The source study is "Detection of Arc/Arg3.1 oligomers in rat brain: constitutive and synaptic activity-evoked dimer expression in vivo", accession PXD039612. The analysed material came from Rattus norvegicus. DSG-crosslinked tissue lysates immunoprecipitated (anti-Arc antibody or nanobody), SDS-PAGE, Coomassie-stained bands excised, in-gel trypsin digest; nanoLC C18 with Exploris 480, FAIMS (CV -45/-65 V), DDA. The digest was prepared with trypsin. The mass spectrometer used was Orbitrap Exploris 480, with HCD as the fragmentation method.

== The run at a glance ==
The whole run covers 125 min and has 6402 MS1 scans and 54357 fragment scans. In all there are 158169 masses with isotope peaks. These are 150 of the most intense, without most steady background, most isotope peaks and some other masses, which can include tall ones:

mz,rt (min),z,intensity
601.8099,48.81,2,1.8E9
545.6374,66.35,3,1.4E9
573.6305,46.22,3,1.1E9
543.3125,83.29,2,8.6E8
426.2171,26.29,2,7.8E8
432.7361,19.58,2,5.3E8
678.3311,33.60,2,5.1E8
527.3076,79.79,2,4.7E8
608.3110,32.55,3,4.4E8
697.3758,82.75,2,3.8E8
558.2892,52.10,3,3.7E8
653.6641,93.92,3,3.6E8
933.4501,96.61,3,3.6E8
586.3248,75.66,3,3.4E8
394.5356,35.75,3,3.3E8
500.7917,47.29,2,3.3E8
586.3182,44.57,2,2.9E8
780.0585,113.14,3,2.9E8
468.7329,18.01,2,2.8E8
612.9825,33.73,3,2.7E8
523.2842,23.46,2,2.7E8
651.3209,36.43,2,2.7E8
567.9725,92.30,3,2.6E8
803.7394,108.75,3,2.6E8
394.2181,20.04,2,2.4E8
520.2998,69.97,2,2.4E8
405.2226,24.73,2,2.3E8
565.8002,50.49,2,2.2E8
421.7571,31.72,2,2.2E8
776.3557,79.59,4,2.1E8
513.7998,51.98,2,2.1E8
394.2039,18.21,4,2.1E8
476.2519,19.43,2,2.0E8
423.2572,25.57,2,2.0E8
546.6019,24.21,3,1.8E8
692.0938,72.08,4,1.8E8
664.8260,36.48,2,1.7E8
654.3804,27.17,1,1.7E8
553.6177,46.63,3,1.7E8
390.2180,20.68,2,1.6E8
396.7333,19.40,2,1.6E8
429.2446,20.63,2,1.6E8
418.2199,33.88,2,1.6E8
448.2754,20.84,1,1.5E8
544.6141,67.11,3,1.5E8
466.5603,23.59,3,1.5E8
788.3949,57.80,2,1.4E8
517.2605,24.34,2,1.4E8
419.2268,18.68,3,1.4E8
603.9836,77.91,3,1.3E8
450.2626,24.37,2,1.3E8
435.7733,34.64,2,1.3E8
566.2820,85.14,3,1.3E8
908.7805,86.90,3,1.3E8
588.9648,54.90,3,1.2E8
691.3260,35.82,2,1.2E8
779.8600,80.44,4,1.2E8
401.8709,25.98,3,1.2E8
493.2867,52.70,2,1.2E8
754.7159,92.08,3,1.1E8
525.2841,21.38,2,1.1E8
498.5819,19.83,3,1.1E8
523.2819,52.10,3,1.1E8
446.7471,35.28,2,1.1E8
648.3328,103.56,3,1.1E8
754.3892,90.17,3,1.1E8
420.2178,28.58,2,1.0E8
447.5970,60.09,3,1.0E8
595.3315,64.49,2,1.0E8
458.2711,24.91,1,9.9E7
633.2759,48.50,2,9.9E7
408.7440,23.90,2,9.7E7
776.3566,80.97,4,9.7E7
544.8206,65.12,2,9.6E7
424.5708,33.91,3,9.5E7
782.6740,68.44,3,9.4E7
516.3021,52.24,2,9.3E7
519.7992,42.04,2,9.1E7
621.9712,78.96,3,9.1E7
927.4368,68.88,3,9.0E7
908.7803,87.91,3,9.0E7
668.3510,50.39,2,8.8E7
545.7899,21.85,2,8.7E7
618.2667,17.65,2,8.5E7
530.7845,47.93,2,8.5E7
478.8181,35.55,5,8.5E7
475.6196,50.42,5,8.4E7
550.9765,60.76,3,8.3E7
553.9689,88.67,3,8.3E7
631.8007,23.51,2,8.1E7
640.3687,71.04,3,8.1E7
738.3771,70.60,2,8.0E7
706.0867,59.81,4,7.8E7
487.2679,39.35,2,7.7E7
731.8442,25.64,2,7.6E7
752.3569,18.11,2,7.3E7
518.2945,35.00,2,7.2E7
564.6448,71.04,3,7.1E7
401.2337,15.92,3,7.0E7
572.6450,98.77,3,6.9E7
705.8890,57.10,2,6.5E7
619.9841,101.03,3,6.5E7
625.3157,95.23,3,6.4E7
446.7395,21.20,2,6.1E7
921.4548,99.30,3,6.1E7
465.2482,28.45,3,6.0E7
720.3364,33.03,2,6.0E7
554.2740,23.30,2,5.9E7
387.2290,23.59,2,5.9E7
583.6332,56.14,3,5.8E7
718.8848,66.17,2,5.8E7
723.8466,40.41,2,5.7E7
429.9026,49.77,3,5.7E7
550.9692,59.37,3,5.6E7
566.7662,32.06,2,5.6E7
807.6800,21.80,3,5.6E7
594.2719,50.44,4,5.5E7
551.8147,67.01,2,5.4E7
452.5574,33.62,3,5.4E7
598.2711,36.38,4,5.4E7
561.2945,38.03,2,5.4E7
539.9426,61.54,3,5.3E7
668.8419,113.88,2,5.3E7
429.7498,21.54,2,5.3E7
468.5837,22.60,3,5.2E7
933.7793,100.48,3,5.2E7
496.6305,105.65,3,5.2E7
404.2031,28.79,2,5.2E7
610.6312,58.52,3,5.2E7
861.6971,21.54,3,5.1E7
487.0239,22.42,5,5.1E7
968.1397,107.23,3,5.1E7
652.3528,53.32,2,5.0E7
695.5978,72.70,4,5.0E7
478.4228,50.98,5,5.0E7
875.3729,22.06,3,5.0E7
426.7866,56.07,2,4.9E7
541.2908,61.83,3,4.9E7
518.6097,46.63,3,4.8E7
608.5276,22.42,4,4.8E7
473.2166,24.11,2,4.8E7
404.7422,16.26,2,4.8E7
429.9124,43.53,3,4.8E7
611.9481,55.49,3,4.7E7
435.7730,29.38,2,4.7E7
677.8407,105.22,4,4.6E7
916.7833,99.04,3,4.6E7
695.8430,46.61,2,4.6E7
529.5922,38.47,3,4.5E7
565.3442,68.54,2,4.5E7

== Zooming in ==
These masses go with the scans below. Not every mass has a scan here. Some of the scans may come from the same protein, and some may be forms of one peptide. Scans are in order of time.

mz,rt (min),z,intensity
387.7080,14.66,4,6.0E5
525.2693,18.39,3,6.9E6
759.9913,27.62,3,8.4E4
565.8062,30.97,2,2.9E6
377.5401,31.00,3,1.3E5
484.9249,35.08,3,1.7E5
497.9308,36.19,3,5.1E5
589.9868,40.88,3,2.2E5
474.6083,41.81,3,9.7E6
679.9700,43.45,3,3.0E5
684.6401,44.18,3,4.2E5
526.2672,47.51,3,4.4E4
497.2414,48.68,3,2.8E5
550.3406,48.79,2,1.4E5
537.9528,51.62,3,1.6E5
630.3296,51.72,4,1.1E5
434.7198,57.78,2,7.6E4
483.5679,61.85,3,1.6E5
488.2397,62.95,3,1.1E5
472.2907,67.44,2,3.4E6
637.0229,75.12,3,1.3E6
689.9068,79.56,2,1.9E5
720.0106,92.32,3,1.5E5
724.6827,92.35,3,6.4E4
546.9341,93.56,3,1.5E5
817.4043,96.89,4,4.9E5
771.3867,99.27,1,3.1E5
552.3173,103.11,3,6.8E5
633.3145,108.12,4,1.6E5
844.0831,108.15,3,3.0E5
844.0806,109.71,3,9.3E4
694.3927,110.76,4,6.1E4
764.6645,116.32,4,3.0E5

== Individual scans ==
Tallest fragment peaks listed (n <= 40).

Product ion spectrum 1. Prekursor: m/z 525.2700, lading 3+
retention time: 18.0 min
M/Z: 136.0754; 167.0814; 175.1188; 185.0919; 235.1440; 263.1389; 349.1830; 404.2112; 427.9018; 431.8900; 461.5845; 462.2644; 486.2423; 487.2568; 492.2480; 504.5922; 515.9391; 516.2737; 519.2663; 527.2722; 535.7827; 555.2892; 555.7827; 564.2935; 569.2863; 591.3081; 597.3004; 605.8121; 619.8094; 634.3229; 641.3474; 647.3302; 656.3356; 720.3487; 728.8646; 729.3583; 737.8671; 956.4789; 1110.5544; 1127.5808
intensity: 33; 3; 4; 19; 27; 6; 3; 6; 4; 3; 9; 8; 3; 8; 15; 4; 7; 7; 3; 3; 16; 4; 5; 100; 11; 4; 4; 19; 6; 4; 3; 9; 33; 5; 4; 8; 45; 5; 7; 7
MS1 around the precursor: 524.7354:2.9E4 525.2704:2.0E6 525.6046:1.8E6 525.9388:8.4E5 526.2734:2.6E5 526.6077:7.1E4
Likeliest peptide: no peptide assigned

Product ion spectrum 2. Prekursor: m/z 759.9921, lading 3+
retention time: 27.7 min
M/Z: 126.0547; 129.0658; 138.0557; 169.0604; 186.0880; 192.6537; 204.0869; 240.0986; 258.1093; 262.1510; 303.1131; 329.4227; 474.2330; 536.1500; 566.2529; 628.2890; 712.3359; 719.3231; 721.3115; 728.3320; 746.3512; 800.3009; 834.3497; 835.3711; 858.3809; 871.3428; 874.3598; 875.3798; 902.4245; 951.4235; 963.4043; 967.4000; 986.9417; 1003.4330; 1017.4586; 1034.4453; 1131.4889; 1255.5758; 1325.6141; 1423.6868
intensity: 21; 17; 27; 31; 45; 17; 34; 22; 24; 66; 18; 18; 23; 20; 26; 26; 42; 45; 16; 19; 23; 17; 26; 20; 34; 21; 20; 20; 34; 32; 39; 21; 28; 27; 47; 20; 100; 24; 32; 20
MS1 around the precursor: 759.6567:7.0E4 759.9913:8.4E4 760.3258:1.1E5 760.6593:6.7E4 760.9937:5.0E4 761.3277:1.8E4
Likeliest peptide: EQSIC[+57.0215]AAEEQPAEDGQSDANK as its M+1 isotope
Chance of being right: 0.90
Next best: -
Source protein: SEC63 homolog, protein translocation regulator (Sec63, A0A8I5ZYJ9)
Assignments:
y7	719.3231
y8	834.3497
y9	963.4043
y10	1034.4453
y11	1131.4889
y11++	566.2529
b2	258.1093
b2-H2O	240.0986
C[+57.0215]AA internal	303.1131

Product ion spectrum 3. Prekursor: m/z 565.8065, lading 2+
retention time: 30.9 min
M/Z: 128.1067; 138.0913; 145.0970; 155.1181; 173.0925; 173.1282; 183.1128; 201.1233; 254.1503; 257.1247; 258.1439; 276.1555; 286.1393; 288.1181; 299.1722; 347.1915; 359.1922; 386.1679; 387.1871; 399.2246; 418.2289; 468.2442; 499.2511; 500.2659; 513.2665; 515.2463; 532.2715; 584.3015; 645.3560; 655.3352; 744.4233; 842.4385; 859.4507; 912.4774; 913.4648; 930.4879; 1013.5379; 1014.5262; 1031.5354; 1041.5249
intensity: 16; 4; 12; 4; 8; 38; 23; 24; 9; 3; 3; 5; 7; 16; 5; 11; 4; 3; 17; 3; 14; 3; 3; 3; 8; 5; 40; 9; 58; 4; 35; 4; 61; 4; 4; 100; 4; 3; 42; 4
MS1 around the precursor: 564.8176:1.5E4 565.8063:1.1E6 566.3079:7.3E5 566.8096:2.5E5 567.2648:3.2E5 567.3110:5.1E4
Likeliest peptide: VTADVINAAEK
Chance of being right: 0.99
Next best: -
Source protein: D-3-phosphoglycerate dehydrogenase (Phgdh, O08651)
Assignments:
y2	276.1555
y3	347.1915
y4	418.2289
y5	532.2715
y6	645.3560
y7	744.4233
y8	859.4507
y9	930.4879
y10	1031.5354
b2	201.1233
b4	387.1871
y2-H2O	258.1439
y5-NH3	515.2463
y9-H2O	912.4774
y9-NH3	913.4648
b2-H2O	183.1128
b3-H2O	254.1503
b5-H2O	468.2442
a2	173.1282
a4	359.1922
TA-CO internal	145.0970
TA internal	173.0925
NAA internal	257.1247
ADV internal	286.1393
TAD internal	288.1181
INA internal	299.1722
NAAE internal	386.1679
ADVI internal	399.2246

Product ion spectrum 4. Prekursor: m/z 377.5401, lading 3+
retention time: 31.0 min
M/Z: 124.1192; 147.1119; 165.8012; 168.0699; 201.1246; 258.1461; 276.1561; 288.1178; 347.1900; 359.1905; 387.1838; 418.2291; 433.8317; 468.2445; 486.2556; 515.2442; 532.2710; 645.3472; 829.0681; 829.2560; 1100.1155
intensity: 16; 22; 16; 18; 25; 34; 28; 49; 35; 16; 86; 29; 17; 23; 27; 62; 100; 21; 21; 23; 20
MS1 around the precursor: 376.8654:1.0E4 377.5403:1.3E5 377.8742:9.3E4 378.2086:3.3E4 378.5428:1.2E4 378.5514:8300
The same neutral mass as scan 3, in a different charge state and at about the same time. The peaks in common include that scan's b2, b4, y2, y3, y4, y5 and y6.
Likeliest peptide: VTADVINAAEK
Chance of being right: 0.99
Next best: -
Source protein: D-3-phosphoglycerate dehydrogenase (Phgdh, O08651)
Assignments:
y1	147.1119
y2	276.1561
y3	347.1900
y4	418.2291
y5	532.2710
y6	645.3472
b2	201.1246
b4	387.1838
b5	486.2556
y2-H2O	258.1461
y5-NH3	515.2442
b5-H2O	468.2445
a4	359.1905
TAD internal	288.1178

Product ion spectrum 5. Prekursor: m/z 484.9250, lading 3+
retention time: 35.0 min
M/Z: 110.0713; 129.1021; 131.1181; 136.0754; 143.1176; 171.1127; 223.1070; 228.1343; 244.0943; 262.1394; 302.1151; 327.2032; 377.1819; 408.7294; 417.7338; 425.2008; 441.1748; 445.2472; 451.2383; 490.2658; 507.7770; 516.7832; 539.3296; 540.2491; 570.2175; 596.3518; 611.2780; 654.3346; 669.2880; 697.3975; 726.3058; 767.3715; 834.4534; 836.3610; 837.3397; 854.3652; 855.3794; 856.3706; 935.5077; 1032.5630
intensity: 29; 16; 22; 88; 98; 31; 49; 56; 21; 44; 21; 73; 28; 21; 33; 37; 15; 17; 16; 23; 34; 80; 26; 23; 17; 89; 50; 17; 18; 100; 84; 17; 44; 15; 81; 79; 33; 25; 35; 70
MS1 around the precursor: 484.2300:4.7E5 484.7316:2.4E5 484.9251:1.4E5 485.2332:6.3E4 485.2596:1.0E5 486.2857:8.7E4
Likeliest peptide: GLSYPTHTGPGPLR
Chance of being right: 0.99
Next best: -
Source protein: LEM domain nuclear envelope protein 2 (Lemd2, A0ABK0LKT7)
Assignments:
y5	539.3296
y6	596.3518
y7	697.3975
y8	834.4534
y8++	417.7338
y9	935.5077
y10	1032.5630
y10++	516.7832
b2	171.1127
y8-H2O++	408.7294
y10-H2O++	507.7770
a2	143.1176
immonium H	110.0713
immonium Y	136.0754

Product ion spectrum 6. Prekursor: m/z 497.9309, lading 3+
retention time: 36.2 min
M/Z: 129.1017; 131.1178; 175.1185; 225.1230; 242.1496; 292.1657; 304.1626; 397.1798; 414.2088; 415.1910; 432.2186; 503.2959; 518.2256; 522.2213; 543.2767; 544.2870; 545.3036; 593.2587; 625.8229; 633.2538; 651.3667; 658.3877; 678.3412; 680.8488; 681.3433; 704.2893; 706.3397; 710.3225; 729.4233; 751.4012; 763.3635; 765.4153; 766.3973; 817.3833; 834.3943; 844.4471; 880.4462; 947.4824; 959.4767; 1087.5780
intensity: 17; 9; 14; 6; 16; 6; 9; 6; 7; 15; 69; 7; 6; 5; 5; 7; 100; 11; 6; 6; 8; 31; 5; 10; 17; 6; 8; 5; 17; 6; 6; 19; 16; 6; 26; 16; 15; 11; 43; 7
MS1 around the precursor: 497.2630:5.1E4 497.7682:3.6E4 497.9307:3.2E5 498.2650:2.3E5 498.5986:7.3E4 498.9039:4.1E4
Likeliest peptide: LQYKDDALIQER
Chance of being right: 0.99
Next best: -
Source protein: XK-related protein 4 (Xkr4, Q5GH59)
Assignments:
y1	175.1185
y2	304.1626
y3	432.2186
y4	545.3036
y5	658.3877
y6	729.4233
y7	844.4471
y8	959.4767
y9	1087.5780
y9++	544.2870
y10++	625.8229
b2	242.1496
b6	763.3635
b7	834.3943
b8	947.4824
y3-H2O	414.2088
y3-NH3	415.1910
y11-H2O++	680.8488
y11-NH3++	681.3433
b2-NH3	225.1230
b7-NH3	817.3833
YK internal	292.1657
YKDD internal	522.2213

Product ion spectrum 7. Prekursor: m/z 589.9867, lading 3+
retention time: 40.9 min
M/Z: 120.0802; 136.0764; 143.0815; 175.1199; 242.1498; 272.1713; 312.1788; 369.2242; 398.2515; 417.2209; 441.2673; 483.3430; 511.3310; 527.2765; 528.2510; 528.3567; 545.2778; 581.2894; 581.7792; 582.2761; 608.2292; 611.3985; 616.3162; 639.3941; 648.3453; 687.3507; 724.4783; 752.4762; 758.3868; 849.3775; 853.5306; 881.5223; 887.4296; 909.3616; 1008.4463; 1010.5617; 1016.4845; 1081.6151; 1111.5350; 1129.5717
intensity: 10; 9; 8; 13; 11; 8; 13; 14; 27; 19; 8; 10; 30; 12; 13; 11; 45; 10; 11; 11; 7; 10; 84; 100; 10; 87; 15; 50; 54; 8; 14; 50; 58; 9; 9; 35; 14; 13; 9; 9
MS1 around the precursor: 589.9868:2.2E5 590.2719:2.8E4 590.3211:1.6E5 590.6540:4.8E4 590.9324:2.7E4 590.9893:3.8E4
Likeliest peptide: RLQLQLEEAAAQNQR
Chance of being right: 0.99
Next best: -
Source protein: RUN domain-containing protein 3A (Rundc3a, A6HJI8)
Assignments:
y1	175.1199
y3	417.2209
y4	545.2778
y5	616.3162
y6	687.3507
y7	758.3868
y8	887.4296
y9	1016.4845
y10	1129.5717
b3	398.2515
b4	511.3310
b5	639.3941
b6	752.4762
b7	881.5223
b7++	441.2673
b8	1010.5617
b9	1081.6151
y4-NH3	528.2510
y10-H2O	1111.5350
a4	483.3430
a5	611.3985
a6	724.4783
a7	853.5306
AA internal	143.0815
LQ internal	242.1498

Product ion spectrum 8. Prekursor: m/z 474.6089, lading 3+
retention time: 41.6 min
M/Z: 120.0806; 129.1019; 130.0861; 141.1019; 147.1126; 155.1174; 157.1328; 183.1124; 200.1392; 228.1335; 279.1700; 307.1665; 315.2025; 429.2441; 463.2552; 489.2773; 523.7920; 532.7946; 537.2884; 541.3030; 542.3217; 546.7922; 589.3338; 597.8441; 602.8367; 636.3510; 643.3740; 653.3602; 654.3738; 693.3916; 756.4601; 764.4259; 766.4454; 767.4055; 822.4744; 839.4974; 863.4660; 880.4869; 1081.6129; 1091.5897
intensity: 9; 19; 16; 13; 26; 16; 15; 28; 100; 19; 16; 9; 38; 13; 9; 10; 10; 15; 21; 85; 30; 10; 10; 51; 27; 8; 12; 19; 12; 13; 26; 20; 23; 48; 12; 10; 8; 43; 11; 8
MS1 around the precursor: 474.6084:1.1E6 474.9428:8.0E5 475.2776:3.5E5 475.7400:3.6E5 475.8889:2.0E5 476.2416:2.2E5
Likeliest peptide: no peptide assigned

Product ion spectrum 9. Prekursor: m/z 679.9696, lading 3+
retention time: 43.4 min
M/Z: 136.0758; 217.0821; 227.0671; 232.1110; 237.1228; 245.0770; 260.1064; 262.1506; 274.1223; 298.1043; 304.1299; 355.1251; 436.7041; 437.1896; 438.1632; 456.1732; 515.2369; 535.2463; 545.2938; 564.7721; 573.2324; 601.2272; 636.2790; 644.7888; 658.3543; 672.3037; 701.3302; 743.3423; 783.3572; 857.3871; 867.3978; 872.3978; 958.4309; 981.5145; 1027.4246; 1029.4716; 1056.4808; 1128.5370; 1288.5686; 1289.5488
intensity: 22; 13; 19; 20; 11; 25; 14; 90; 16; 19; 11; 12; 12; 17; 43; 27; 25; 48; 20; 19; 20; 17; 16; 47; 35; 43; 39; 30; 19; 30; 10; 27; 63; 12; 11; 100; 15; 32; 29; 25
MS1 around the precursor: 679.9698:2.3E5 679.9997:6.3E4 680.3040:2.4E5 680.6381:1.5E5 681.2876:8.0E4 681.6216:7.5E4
Likeliest peptide: EDAGTYLC[+57.0215]VATNAHGTDSR
Chance of being right: 0.99
Next best: -
Source protein: Intercellular adhesion molecule 5 (Icam5, D4A435)
Assignments:
y2	262.1506
y5	535.2463
y6	672.3037
y7	743.3423
y8	857.3871
y9	958.4309
y10	1029.4716
y10++	515.2369
y11	1128.5370
y11++	564.7721
y12	1288.5686
y12++	644.7888
y13++	701.3302
b2	245.0770
y12-NH3++	636.2790
b2-H2O	227.0671
b3-H2O	298.1043
b4-H2O	355.1251
b5-H2O	456.1732
a2	217.0821
C[+57.0215]V-CO internal	232.1110
C[+57.0215]V internal	260.1064
LC[+57.0215] internal	274.1223
immonium Y	136.0758

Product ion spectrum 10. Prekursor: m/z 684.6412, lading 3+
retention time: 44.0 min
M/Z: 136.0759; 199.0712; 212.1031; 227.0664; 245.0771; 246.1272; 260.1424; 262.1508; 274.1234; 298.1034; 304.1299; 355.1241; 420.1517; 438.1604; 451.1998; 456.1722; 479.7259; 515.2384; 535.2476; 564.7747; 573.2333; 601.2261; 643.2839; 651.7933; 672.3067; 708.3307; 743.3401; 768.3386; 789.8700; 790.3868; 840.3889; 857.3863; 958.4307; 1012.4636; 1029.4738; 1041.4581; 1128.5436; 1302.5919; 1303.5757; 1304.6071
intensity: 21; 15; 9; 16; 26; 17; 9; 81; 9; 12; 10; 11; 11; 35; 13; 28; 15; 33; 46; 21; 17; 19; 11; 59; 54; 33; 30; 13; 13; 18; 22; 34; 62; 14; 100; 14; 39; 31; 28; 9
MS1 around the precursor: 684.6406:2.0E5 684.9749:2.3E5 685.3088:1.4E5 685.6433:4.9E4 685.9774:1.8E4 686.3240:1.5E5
Against scan 9, this peptide measures about 14.01 Da heavier. The peaks in common include scan 9's y6, y7, y8, y9, y10, y10++, y11 and y11++. Shifted by that mass, divided by the ion's charge: that scan's y12 to 1302.5919, y12++ to 651.7933, y13++ to 708.3307.
Likeliest peptide: EDAGTYLC[+71.0371]VATNAHGTDSR
Chance of being right: 0.90
Next best: -
Source protein: Intercellular adhesion molecule 5 (Icam5, D4A435)
Assignments:
y2	262.1508
y5	535.2476
y6	672.3067
y7	743.3401
y8	857.3863
y9	958.4307
y9++	479.7259
y10	1029.4738
y10++	515.2384
y11	1128.5436
y11++	564.7747
y12	1302.5919
y12++	651.7933
y13++	708.3307
y14++	789.8700
y15++	840.3889
b2	245.0771
y12-NH3++	643.2839
b2-H2O	227.0664
b3-H2O	298.1034
b4-H2O	355.1241
b5-H2O	456.1722
C[+71.0371]V-CO internal	246.1272
C[+71.0371]V internal	274.1234
YLC[+71.0371] internal	451.1998
immonium Y	136.0759

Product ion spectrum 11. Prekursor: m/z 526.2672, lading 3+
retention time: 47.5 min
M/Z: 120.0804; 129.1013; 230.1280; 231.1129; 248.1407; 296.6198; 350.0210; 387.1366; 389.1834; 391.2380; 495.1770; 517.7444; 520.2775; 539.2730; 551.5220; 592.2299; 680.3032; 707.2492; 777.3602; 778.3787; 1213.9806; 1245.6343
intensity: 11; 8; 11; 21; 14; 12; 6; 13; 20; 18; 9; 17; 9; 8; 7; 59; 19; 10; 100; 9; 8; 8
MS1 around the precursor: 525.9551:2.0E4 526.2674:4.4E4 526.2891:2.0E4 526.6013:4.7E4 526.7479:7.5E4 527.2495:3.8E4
Likeliest peptide: KILISDSLDPC[+57.0215]C[+57.0215]R
Chance of being right: 0.90
Next best: -
Source protein: D-3-phosphoglycerate dehydrogenase (Phgdh, O08651)
Assignments:
y3	495.1770
y4	592.2299
y4++	296.6198
y5	707.2492

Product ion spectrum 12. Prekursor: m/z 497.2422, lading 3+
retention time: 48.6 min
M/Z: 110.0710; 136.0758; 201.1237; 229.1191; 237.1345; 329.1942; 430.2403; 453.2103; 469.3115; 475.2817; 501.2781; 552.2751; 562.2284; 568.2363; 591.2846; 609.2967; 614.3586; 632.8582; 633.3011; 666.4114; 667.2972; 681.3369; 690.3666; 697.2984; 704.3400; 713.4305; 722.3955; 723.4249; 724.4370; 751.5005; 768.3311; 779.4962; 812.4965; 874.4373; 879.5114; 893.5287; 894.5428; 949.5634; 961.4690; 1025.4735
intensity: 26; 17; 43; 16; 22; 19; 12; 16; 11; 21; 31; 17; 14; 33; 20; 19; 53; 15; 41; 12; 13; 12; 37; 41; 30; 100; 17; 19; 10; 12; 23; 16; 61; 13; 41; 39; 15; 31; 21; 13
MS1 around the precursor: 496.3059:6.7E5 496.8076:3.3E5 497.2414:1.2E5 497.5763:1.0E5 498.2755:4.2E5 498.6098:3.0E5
Likeliest peptide: unidentified

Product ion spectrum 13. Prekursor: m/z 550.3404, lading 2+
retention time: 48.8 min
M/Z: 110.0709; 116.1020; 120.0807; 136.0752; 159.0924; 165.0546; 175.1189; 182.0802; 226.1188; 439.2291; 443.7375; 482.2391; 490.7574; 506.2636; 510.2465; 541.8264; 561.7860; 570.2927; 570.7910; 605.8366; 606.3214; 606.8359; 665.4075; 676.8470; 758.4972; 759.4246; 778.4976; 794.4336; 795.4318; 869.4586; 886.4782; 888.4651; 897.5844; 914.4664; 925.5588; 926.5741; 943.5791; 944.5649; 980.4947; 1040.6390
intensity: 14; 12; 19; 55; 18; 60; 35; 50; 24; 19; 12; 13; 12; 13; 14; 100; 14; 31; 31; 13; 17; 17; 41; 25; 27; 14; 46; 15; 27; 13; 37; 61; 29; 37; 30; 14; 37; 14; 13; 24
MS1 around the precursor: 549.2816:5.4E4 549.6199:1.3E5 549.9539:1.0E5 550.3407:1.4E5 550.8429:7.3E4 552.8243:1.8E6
Likeliest peptide: RGQPLLLFR
Chance of being right: 0.95
Next best: -
Source protein: D-3-phosphoglycerate dehydrogenase (Phgdh, O08651)
Assignments:
y1	175.1189
y6	758.4972
y8	943.5791
b6	665.4075
b7	778.4976
b8	925.5588
precursor-NH3++	541.8264
immonium F	120.0807

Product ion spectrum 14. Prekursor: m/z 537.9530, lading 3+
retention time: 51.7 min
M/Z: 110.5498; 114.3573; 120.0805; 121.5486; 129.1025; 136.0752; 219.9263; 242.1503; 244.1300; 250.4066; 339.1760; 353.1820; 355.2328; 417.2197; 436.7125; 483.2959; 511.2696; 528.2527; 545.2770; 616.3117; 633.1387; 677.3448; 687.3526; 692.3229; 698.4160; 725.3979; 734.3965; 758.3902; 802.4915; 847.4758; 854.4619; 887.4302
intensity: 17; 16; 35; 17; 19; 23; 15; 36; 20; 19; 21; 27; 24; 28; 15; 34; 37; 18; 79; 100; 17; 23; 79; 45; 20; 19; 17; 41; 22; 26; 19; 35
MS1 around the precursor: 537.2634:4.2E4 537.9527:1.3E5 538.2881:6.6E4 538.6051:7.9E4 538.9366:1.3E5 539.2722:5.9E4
Against scan 7, the neutral mass is about 156.10 Da lighter. Recurring here: that scan's y3, y4, y5, y6, y7 and y8. Shifted by that mass: scan 7's b3 to 242.1503 (b2 here), b4 to 355.2328 (b3 here), b5 to 483.2959 (b4 here), b8 to 854.4619 (b7 here).
Likeliest peptide: LQLQLEEAAAQNQR
Chance of being right: 0.99
Next best: -
Source protein: RUN domain-containing protein 3A (Rundc3a, A6HJI8)
Assignments:
y3	417.2197
y4	545.2770
y5	616.3117
y6	687.3526
y7	758.3902
y8	887.4302
b2	242.1503
b3	355.2328
b4	483.2959
b7	854.4619
y4-NH3	528.2527
y12-NH3++	677.3448

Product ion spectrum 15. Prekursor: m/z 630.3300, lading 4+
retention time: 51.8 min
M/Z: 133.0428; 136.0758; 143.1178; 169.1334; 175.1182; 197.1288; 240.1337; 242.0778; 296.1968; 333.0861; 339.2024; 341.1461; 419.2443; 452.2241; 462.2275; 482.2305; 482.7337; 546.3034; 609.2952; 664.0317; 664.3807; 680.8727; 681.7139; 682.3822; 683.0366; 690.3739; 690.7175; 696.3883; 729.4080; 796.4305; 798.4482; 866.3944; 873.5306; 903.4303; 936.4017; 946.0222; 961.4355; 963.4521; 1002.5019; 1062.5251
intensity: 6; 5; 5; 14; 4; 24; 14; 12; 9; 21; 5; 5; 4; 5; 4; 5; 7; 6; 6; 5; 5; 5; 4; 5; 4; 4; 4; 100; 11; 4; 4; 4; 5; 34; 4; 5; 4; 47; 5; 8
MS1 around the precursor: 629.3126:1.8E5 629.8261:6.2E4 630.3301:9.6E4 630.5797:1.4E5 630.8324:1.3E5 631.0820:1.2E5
Likeliest peptide: DGC[+57.0215]VPVFQVRPTAPPTPSSRPPR
Chance of being right: 0.90
Next best: -
Source protein: XK-related protein 4 (Xkr4, Q5GH59)
Assignments:
y1	175.1182
y7	796.4305
y10++	546.3034
y13++	680.8727
y17++	946.0222
y18+++	664.0317
y19+++	696.3883
y20+++	729.4080
b3	333.0861
VPV internal	296.1968
immonium C(cam)	133.0428

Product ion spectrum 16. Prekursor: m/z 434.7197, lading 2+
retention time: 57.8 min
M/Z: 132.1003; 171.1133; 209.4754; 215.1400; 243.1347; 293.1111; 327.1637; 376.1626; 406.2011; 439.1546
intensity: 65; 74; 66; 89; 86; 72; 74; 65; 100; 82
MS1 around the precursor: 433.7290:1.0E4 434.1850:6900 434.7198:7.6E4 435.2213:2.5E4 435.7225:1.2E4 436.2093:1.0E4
Likeliest peptide: LEYETTL
Chance of being right: 0.90
Next best: -
Source protein: XK-related protein 4 (Xkr4, Q5GH59)
Assignments:
y1	132.1003
b2	243.1347
b3	406.2011
a2	215.1400
EY internal	293.1111

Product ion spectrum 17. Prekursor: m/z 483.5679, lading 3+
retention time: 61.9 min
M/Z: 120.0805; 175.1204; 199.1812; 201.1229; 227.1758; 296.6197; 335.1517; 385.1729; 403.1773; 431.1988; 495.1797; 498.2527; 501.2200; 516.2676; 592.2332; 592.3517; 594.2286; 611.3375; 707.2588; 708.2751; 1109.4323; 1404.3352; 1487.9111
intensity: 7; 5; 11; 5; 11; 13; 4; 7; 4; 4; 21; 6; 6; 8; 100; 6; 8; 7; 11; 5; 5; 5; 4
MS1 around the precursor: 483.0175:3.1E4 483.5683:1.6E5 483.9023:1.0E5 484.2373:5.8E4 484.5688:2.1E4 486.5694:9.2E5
Relative to scan 11, the neutral mass is about 128.10 Da lighter. Shared peaks include scan 11's y3, y4, y4++ and y5.
Likeliest peptide: ILISDSLDPC[+57.0215]C[+57.0215]R
Chance of being right: 0.99
Next best: -
Source protein: D-3-phosphoglycerate dehydrogenase (Phgdh, O08651)
Assignments:
y1	175.1204
y2	335.1517
y3	495.1797
y4	592.2332
y4++	296.6197
y5	707.2588
y9	1109.4323
b2	227.1758
b6-H2O	611.3375
a2	199.1812
IS internal	201.1229

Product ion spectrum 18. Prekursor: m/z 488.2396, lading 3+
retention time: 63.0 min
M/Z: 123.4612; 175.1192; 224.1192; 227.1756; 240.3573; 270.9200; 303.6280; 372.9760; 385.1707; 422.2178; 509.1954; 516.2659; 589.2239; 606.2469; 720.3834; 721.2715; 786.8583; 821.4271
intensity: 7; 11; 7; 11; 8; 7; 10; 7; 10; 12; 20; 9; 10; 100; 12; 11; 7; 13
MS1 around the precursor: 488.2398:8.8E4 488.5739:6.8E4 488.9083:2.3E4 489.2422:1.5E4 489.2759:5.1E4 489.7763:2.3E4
Likeliest peptide: ILISDSLDPC[+71.0371]C[+57.0215]R
Chance of being right: 0.40
Next best: -
Source protein: D-3-phosphoglycerate dehydrogenase (Phgdh, O08651), if the peptide is right
Assignments:
y1	175.1192
y3	509.1954
y4	606.2469
y4++	303.6280
y5	721.2715
b2	227.1756
y4-NH3	589.2239

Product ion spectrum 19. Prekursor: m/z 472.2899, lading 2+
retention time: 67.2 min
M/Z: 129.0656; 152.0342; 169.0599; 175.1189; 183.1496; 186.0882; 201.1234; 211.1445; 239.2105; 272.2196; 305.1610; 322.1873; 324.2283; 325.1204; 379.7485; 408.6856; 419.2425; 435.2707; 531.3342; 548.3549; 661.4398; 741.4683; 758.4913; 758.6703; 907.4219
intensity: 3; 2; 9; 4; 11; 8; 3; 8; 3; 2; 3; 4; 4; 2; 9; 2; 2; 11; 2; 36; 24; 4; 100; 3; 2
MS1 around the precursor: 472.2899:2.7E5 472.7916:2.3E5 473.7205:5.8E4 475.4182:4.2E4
Likeliest peptide: GQPLLLFR
Chance of being right: 0.99
Next best: -
Source protein: D-3-phosphoglycerate dehydrogenase (Phgdh, O08651)
Assignments:
y1	175.1189
y2	322.1873
y3	435.2707
y4	548.3549
y5	661.4398
y6	758.4913
y6++	379.7485
b2	186.0882
y2-NH3	305.1610
y4-NH3	531.3342
y6-NH3	741.4683
b2-NH3	169.0599
PL-CO internal	183.1496
PL internal	211.1445
PLL internal	324.2283

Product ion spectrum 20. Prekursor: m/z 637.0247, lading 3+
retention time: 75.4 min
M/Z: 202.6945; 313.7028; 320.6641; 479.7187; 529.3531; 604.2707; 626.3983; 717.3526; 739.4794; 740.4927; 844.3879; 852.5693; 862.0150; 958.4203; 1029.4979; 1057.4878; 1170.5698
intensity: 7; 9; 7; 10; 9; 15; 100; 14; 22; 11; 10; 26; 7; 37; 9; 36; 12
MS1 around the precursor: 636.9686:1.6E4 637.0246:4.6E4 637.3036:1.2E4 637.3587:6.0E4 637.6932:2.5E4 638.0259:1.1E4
Likeliest peptide: DATSRPTDNVLIPQLIR
Chance of being right: 0.90
Next best: -
Source protein: SEC63 homolog, protein translocation regulator (Sec63, A0A8I5ZYJ9)
Assignments:
y4	529.3531
y5	626.3983
y5++	313.7028
y6	739.4794
y7	852.5693
b8	844.3879
b9	958.4203
b9++	479.7187
b10	1057.4878
b11	1170.5698
a10	1029.4979

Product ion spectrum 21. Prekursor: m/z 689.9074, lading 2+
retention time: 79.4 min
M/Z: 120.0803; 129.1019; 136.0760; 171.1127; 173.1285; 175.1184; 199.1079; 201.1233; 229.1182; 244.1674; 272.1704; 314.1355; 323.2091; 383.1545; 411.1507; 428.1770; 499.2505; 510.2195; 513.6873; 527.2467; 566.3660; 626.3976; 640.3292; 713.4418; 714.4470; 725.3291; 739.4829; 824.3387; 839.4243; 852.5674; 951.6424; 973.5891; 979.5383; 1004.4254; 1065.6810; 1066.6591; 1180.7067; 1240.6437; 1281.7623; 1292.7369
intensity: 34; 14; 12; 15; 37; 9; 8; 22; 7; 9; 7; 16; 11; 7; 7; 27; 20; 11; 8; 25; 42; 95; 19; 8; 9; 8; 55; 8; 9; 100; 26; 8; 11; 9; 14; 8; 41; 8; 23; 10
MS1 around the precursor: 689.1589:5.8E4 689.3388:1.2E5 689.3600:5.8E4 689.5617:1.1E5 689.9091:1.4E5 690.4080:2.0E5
Against scan 20, the neutral mass is about 530.25 Da lighter. The peaks in common include that scan's y5, y6 and y7. Shifted by that mass: scan 20's b8 to 314.1355 (b3 here), b9 to 428.1770 (b4 here), b10 to 527.2467 (b5 here), b11 to 640.3292 (b6 here).
Likeliest peptide: PTDNVLIPQLIR
Chance of being right: 0.99
Next best: -
Source protein: SEC63 homolog, protein translocation regulator (Sec63, A0A8I5ZYJ9)
Assignments:
y1	175.1184
y5	626.3976
y6	739.4829
y7	852.5674
y8	951.6424
y9	1065.6810
y10	1180.7067
y11	1281.7623
b2	199.1079
b3	314.1355
b4	428.1770
b5	527.2467
b6	640.3292
b4-NH3	411.1507
b5-NH3	510.2195
a2	171.1127
a5	499.2505

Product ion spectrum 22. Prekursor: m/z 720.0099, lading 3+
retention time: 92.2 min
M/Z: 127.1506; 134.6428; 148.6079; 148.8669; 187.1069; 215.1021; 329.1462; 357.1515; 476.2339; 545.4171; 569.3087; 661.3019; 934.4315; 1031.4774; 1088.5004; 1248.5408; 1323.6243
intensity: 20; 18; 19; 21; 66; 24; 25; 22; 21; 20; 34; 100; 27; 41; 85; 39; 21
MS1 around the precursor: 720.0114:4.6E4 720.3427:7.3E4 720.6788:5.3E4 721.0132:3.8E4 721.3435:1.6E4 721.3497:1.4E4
Likeliest peptide: DVGGIVLANAC[+57.0215]GPC[+57.0215]IGQWDR
Chance of being right: 0.90
Next best: -
Source protein: Aconitate hydratase, mitochondrial (Aco2, Q9ER34)
Assignments:
y3	476.2339
y5	661.3019
y7	934.4315
y8	1031.4774
y9	1088.5004
y10	1248.5408
b2	215.1021
b4	329.1462
a2	187.1069

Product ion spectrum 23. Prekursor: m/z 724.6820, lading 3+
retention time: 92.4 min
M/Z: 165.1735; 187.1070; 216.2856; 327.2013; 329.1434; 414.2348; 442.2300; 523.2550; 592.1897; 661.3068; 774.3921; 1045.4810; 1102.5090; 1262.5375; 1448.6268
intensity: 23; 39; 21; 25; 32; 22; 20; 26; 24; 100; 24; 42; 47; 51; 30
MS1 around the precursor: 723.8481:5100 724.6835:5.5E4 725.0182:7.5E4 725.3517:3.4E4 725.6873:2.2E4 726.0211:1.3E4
Likeliest peptide: DVGGIVLANAC[+57.0215]GPC[+71.0371]IGQWDR
Chance of being right: 0.40
Next best: -
Source protein: Aconitate hydratase, mitochondrial (Aco2, Q9ER34), if the peptide is right
Assignments:
y5	661.3068
y6	774.3921
y8	1045.4810
y8++	523.2550
y9	1102.5090
y10	1262.5375
b4	329.1434
b5	442.2300
a2	187.1070
a5	414.2348
VGGI internal	327.2013

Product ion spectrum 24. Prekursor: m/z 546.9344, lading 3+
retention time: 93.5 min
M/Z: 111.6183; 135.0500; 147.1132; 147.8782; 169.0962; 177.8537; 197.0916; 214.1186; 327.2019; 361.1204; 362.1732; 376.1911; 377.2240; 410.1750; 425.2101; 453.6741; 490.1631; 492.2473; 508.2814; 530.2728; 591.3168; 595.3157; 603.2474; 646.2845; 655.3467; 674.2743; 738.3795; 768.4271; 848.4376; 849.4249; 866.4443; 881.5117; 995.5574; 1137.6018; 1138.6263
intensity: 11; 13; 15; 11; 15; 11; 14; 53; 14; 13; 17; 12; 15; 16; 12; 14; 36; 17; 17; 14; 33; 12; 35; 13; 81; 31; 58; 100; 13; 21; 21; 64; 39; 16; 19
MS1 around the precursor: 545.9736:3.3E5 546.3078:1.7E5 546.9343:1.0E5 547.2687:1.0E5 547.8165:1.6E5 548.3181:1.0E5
Likeliest peptide: C[+57.0215]GE[+14.0157]EIAVQFVDMVK
Chance of being right: 0.80
Next best: C[+57.0215]GEE[+14.0157]IAVQFVDMVK, 0.05
Source protein: D-3-phosphoglycerate dehydrogenase (Phgdh, O08651)
Assignments (first sequence):
y1	147.1132
y3	377.2240
y4	492.2473
y5	591.3168
y6	738.3795
y7	866.4443
b3	361.1204
b4	490.1631
b5	603.2474
b6	674.2743
y7-H2O	848.4376
y7-NH3	849.4249
y7-NH3++	425.2101
a6	646.2845
FVD internal	362.1732

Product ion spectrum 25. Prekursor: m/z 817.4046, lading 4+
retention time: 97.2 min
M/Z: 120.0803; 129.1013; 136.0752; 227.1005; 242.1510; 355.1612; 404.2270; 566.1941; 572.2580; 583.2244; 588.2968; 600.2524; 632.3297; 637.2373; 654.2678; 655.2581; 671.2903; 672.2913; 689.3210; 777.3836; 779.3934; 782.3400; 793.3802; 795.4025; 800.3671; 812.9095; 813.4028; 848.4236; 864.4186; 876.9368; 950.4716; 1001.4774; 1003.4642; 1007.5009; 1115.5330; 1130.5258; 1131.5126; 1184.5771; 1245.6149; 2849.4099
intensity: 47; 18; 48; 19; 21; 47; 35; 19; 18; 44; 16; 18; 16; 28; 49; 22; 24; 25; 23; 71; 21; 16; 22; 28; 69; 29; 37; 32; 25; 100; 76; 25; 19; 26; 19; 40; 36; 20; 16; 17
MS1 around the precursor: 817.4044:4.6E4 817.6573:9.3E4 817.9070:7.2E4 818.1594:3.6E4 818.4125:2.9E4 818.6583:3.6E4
Likeliest peptide: unknown

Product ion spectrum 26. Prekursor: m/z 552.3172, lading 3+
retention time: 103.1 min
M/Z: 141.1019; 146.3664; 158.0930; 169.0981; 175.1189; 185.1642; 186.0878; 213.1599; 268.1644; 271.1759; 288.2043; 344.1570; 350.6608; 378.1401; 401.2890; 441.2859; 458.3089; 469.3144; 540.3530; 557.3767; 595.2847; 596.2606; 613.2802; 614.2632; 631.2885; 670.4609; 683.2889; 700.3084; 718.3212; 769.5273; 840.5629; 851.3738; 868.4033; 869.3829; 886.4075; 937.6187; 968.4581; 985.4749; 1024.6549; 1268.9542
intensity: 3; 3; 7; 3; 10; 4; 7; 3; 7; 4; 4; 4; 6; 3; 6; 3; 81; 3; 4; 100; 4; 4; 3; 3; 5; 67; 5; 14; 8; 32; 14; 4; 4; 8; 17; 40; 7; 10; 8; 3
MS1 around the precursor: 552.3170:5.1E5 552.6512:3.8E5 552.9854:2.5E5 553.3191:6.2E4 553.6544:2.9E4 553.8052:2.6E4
Likeliest peptide: NAGTC[+71.0371]LSPAVIVGLLR
Chance of being right: 0.75
Next best: -
Source protein: D-3-phosphoglycerate dehydrogenase (Phgdh, O08651), if the peptide is right
Assignments:
y1	175.1189
y2	288.2043
y3	401.2890
y4	458.3089
y5	557.3767
y6	670.4609
y7	769.5273
y8	840.5629
y9	937.6187
y9++	469.3144
y10	1024.6549
b2	186.0878
b4	344.1570
b6	631.2885
b7	718.3212
b9	886.4075
b10	985.4749
y2-NH3	271.1759
y4-NH3	441.2859
y5-NH3	540.3530
b6-H2O	613.2802
b6-NH3	614.2632
b7-H2O	700.3084
b9-H2O	868.4033
b9-NH3	869.3829
b10-NH3	968.4581
a2	158.0930
PA-CO internal	141.1019
PA internal	169.0981
VI-CO internal	185.1642
VI internal	213.1599
PAV internal	268.1644

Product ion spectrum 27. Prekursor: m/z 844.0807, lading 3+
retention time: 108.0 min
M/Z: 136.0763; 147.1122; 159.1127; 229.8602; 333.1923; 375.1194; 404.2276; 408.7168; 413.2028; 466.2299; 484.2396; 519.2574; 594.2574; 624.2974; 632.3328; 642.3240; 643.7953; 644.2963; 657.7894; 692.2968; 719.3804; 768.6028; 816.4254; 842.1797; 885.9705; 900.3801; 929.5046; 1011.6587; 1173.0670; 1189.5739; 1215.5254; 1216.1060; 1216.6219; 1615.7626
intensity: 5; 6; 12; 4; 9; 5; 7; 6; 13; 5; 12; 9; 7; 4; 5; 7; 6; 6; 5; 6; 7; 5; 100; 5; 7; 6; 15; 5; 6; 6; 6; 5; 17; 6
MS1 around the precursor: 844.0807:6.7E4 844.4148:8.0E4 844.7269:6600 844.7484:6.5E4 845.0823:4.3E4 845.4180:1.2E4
Likeliest peptide: VSDGDTWHVM[+15.9949]GLSSLLPSLDAWK
Chance of being right: 0.90
Next best: -
Source protein: D-3-phosphoglycerate dehydrogenase (Phgdh, O08651)
Assignments:
y1	147.1122
y2	333.1923
y3	404.2276
y4	519.2574
y5	632.3328
y6	719.3804
y7	816.4254
y7++	408.7168
y8	929.5046
y22++	1216.1060
b12++	657.7894
b13-H2O++	692.2968
a2	159.1127
PSLD internal	413.2028
PSLDA internal	484.2396

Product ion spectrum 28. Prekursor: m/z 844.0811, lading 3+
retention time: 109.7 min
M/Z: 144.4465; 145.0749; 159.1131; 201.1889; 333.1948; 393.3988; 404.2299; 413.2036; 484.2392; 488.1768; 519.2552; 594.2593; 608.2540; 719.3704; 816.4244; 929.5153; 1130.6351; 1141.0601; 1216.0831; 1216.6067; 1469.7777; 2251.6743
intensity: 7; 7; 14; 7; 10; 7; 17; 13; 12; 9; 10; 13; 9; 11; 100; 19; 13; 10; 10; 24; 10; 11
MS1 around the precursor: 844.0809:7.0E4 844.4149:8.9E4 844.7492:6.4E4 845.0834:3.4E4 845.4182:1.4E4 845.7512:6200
Same precursor as scan 27, but 2 min later. Recurring here: that scan's y2, y3, y4, y6, y7, y8 and y22++.
Likeliest peptide: VSDGDTWHVM[+15.9949]GLSSLLPSLDAWK
Chance of being right: 0.90
Next best: -
Source protein: D-3-phosphoglycerate dehydrogenase (Phgdh, O08651)
Assignments:
y2	333.1948
y3	404.2299
y4	519.2552
y6	719.3704
y7	816.4244
y8	929.5153
y22++	1216.0831
a2	159.1131
PSLD internal	413.2036
PSLDA internal	484.2392

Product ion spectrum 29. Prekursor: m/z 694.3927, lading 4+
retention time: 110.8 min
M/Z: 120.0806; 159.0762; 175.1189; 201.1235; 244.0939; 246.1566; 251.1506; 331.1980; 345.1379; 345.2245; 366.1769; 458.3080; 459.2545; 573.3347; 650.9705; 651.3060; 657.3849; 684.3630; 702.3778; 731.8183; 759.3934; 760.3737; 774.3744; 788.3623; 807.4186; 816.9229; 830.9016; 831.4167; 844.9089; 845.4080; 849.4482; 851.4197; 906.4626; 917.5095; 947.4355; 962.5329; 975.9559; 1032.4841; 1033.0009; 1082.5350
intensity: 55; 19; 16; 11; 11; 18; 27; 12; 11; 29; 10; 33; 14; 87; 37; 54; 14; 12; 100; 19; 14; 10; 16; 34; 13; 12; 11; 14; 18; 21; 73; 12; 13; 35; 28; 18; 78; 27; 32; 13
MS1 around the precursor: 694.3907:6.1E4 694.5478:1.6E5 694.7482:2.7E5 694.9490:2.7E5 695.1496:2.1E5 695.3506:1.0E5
Likeliest peptide: no confident match

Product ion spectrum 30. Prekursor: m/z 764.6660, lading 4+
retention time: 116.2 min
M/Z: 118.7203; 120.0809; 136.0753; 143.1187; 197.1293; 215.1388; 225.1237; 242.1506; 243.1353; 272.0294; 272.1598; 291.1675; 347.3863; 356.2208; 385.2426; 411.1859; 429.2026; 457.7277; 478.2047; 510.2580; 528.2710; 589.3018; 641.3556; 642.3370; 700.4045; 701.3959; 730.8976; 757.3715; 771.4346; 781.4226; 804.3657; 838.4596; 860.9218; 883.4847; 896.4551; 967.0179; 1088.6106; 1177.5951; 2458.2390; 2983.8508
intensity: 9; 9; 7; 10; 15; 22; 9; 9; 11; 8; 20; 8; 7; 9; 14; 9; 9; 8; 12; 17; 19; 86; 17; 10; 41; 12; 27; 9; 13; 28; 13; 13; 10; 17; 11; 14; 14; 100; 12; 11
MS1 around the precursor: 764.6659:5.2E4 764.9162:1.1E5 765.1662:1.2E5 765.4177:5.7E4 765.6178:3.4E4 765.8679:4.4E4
Likeliest peptide: ELEGVILELQEQLTGLIPGDHAPLAQGSK
Chance of being right: 0.90
Next best: -
Source protein: RUN domain-containing protein 3A (Rundc3a, A6HJI8)
Assignments:
y3	291.1675
y7	700.4045
y8	771.4346
y12	1177.5951
y12++	589.3018
y15++	730.8976
y16++	781.4226
b2	243.1353
b4	429.2026
b5	528.2710
b6	641.3556
b8	883.4847
b2-H2O	225.1237
b4-H2O	411.1859
b5-H2O	510.2580
a2	215.1388
LQ internal	242.1506
LTG internal	272.1598
ILE internal	356.2208
PGDHA internal	478.2047

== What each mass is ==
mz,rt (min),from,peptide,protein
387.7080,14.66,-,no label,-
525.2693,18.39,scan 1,no label,-
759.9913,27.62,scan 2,EQSIC[+57.0215]AAEEQPAEDGQSDANK as its M+1 isotope,Sec63
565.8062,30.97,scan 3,VTADVINAAEK,Phgdh
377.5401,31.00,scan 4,VTADVINAAEK,Phgdh
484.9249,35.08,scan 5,GLSYPTHTGPGPLR,Lemd2
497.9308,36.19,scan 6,LQYKDDALIQER,Xkr4
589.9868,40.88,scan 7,RLQLQLEEAAAQNQR,Rundc3a
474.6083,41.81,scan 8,no label,-
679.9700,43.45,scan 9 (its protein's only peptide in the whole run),EDAGTYLC[+57.0215]VATNAHGTDSR,Icam5 (rests on one peptide)
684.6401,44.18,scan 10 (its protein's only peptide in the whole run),EDAGTYLC[+71.0371]VATNAHGTDSR,Icam5 (rests on one peptide)
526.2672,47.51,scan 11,KILISDSLDPC[+57.0215]C[+57.0215]R,Phgdh
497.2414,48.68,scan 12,no label,-
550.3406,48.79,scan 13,RGQPLLLFR,Phgdh
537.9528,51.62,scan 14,LQLQLEEAAAQNQR,Rundc3a
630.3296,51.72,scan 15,DGC[+57.0215]VPVFQVRPTAPPTPSSRPPR,Xkr4
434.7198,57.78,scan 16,LEYETTL,Xkr4
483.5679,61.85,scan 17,ILISDSLDPC[+57.0215]C[+57.0215]R,Phgdh
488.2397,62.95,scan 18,ILISDSLDPC[+71.0371]C[+57.0215]R (only a guess),"Phgdh, if the peptide is right"
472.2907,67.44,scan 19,GQPLLLFR,Phgdh
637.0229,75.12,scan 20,DATSRPTDNVLIPQLIR,Sec63
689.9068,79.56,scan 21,PTDNVLIPQLIR,Sec63
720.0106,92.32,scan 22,DVGGIVLANAC[+57.0215]GPC[+57.0215]IGQWDR,Aco2
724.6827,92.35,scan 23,DVGGIVLANAC[+57.0215]GPC[+71.0371]IGQWDR (only a guess),"Aco2, if the peptide is right"
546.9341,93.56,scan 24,C[+57.0215]GE[+14.0157]EIAVQFVDMVK (site uncertain),Phgdh
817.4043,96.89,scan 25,no label,-
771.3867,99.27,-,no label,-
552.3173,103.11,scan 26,NAGTC[+71.0371]LSPAVIVGLLR (uncertain),"Phgdh, if the peptide is right"
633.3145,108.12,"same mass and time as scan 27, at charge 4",VSDGDTWHVM[+15.9949]GLSSLLPSLDAWK,Phgdh
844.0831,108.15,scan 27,VSDGDTWHVM[+15.9949]GLSSLLPSLDAWK,Phgdh
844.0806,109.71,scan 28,VSDGDTWHVM[+15.9949]GLSSLLPSLDAWK,Phgdh
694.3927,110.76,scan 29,no label,-
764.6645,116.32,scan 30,ELEGVILELQEQLTGLIPGDHAPLAQGSK,Rundc3a

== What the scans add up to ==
- Scans 2, 20 and 21: 3 peptides of SEC63 homolog, protein translocation regulator (Sec63, A0A8I5ZYJ9). These scans cover residues 263-279 and 486-506 of its 760 residues.
- Scans 3, 4, 11, 13, 17, 19, 24, 27 and 28: 7 peptides of D-3-phosphoglycerate dehydrogenase (Phgdh, O08651). These scans cover residues 8-20, 59-69, 295-308, 461-469 and 500-522 of its 533 residues. Scans 18 and 26 may belong here too.
- Scans 6, 15 and 16: 3 peptides of XK-related protein 4 (Xkr4, Q5GH59). These scans cover residues 564-586 and 629-647 of its 647 residues.
- Scans 7, 14 and 30: 3 peptides of RUN domain-containing protein 3A (Rundc3a, A6HJI8). These scans cover residues 288-302 and 306-334 of its 446 residues.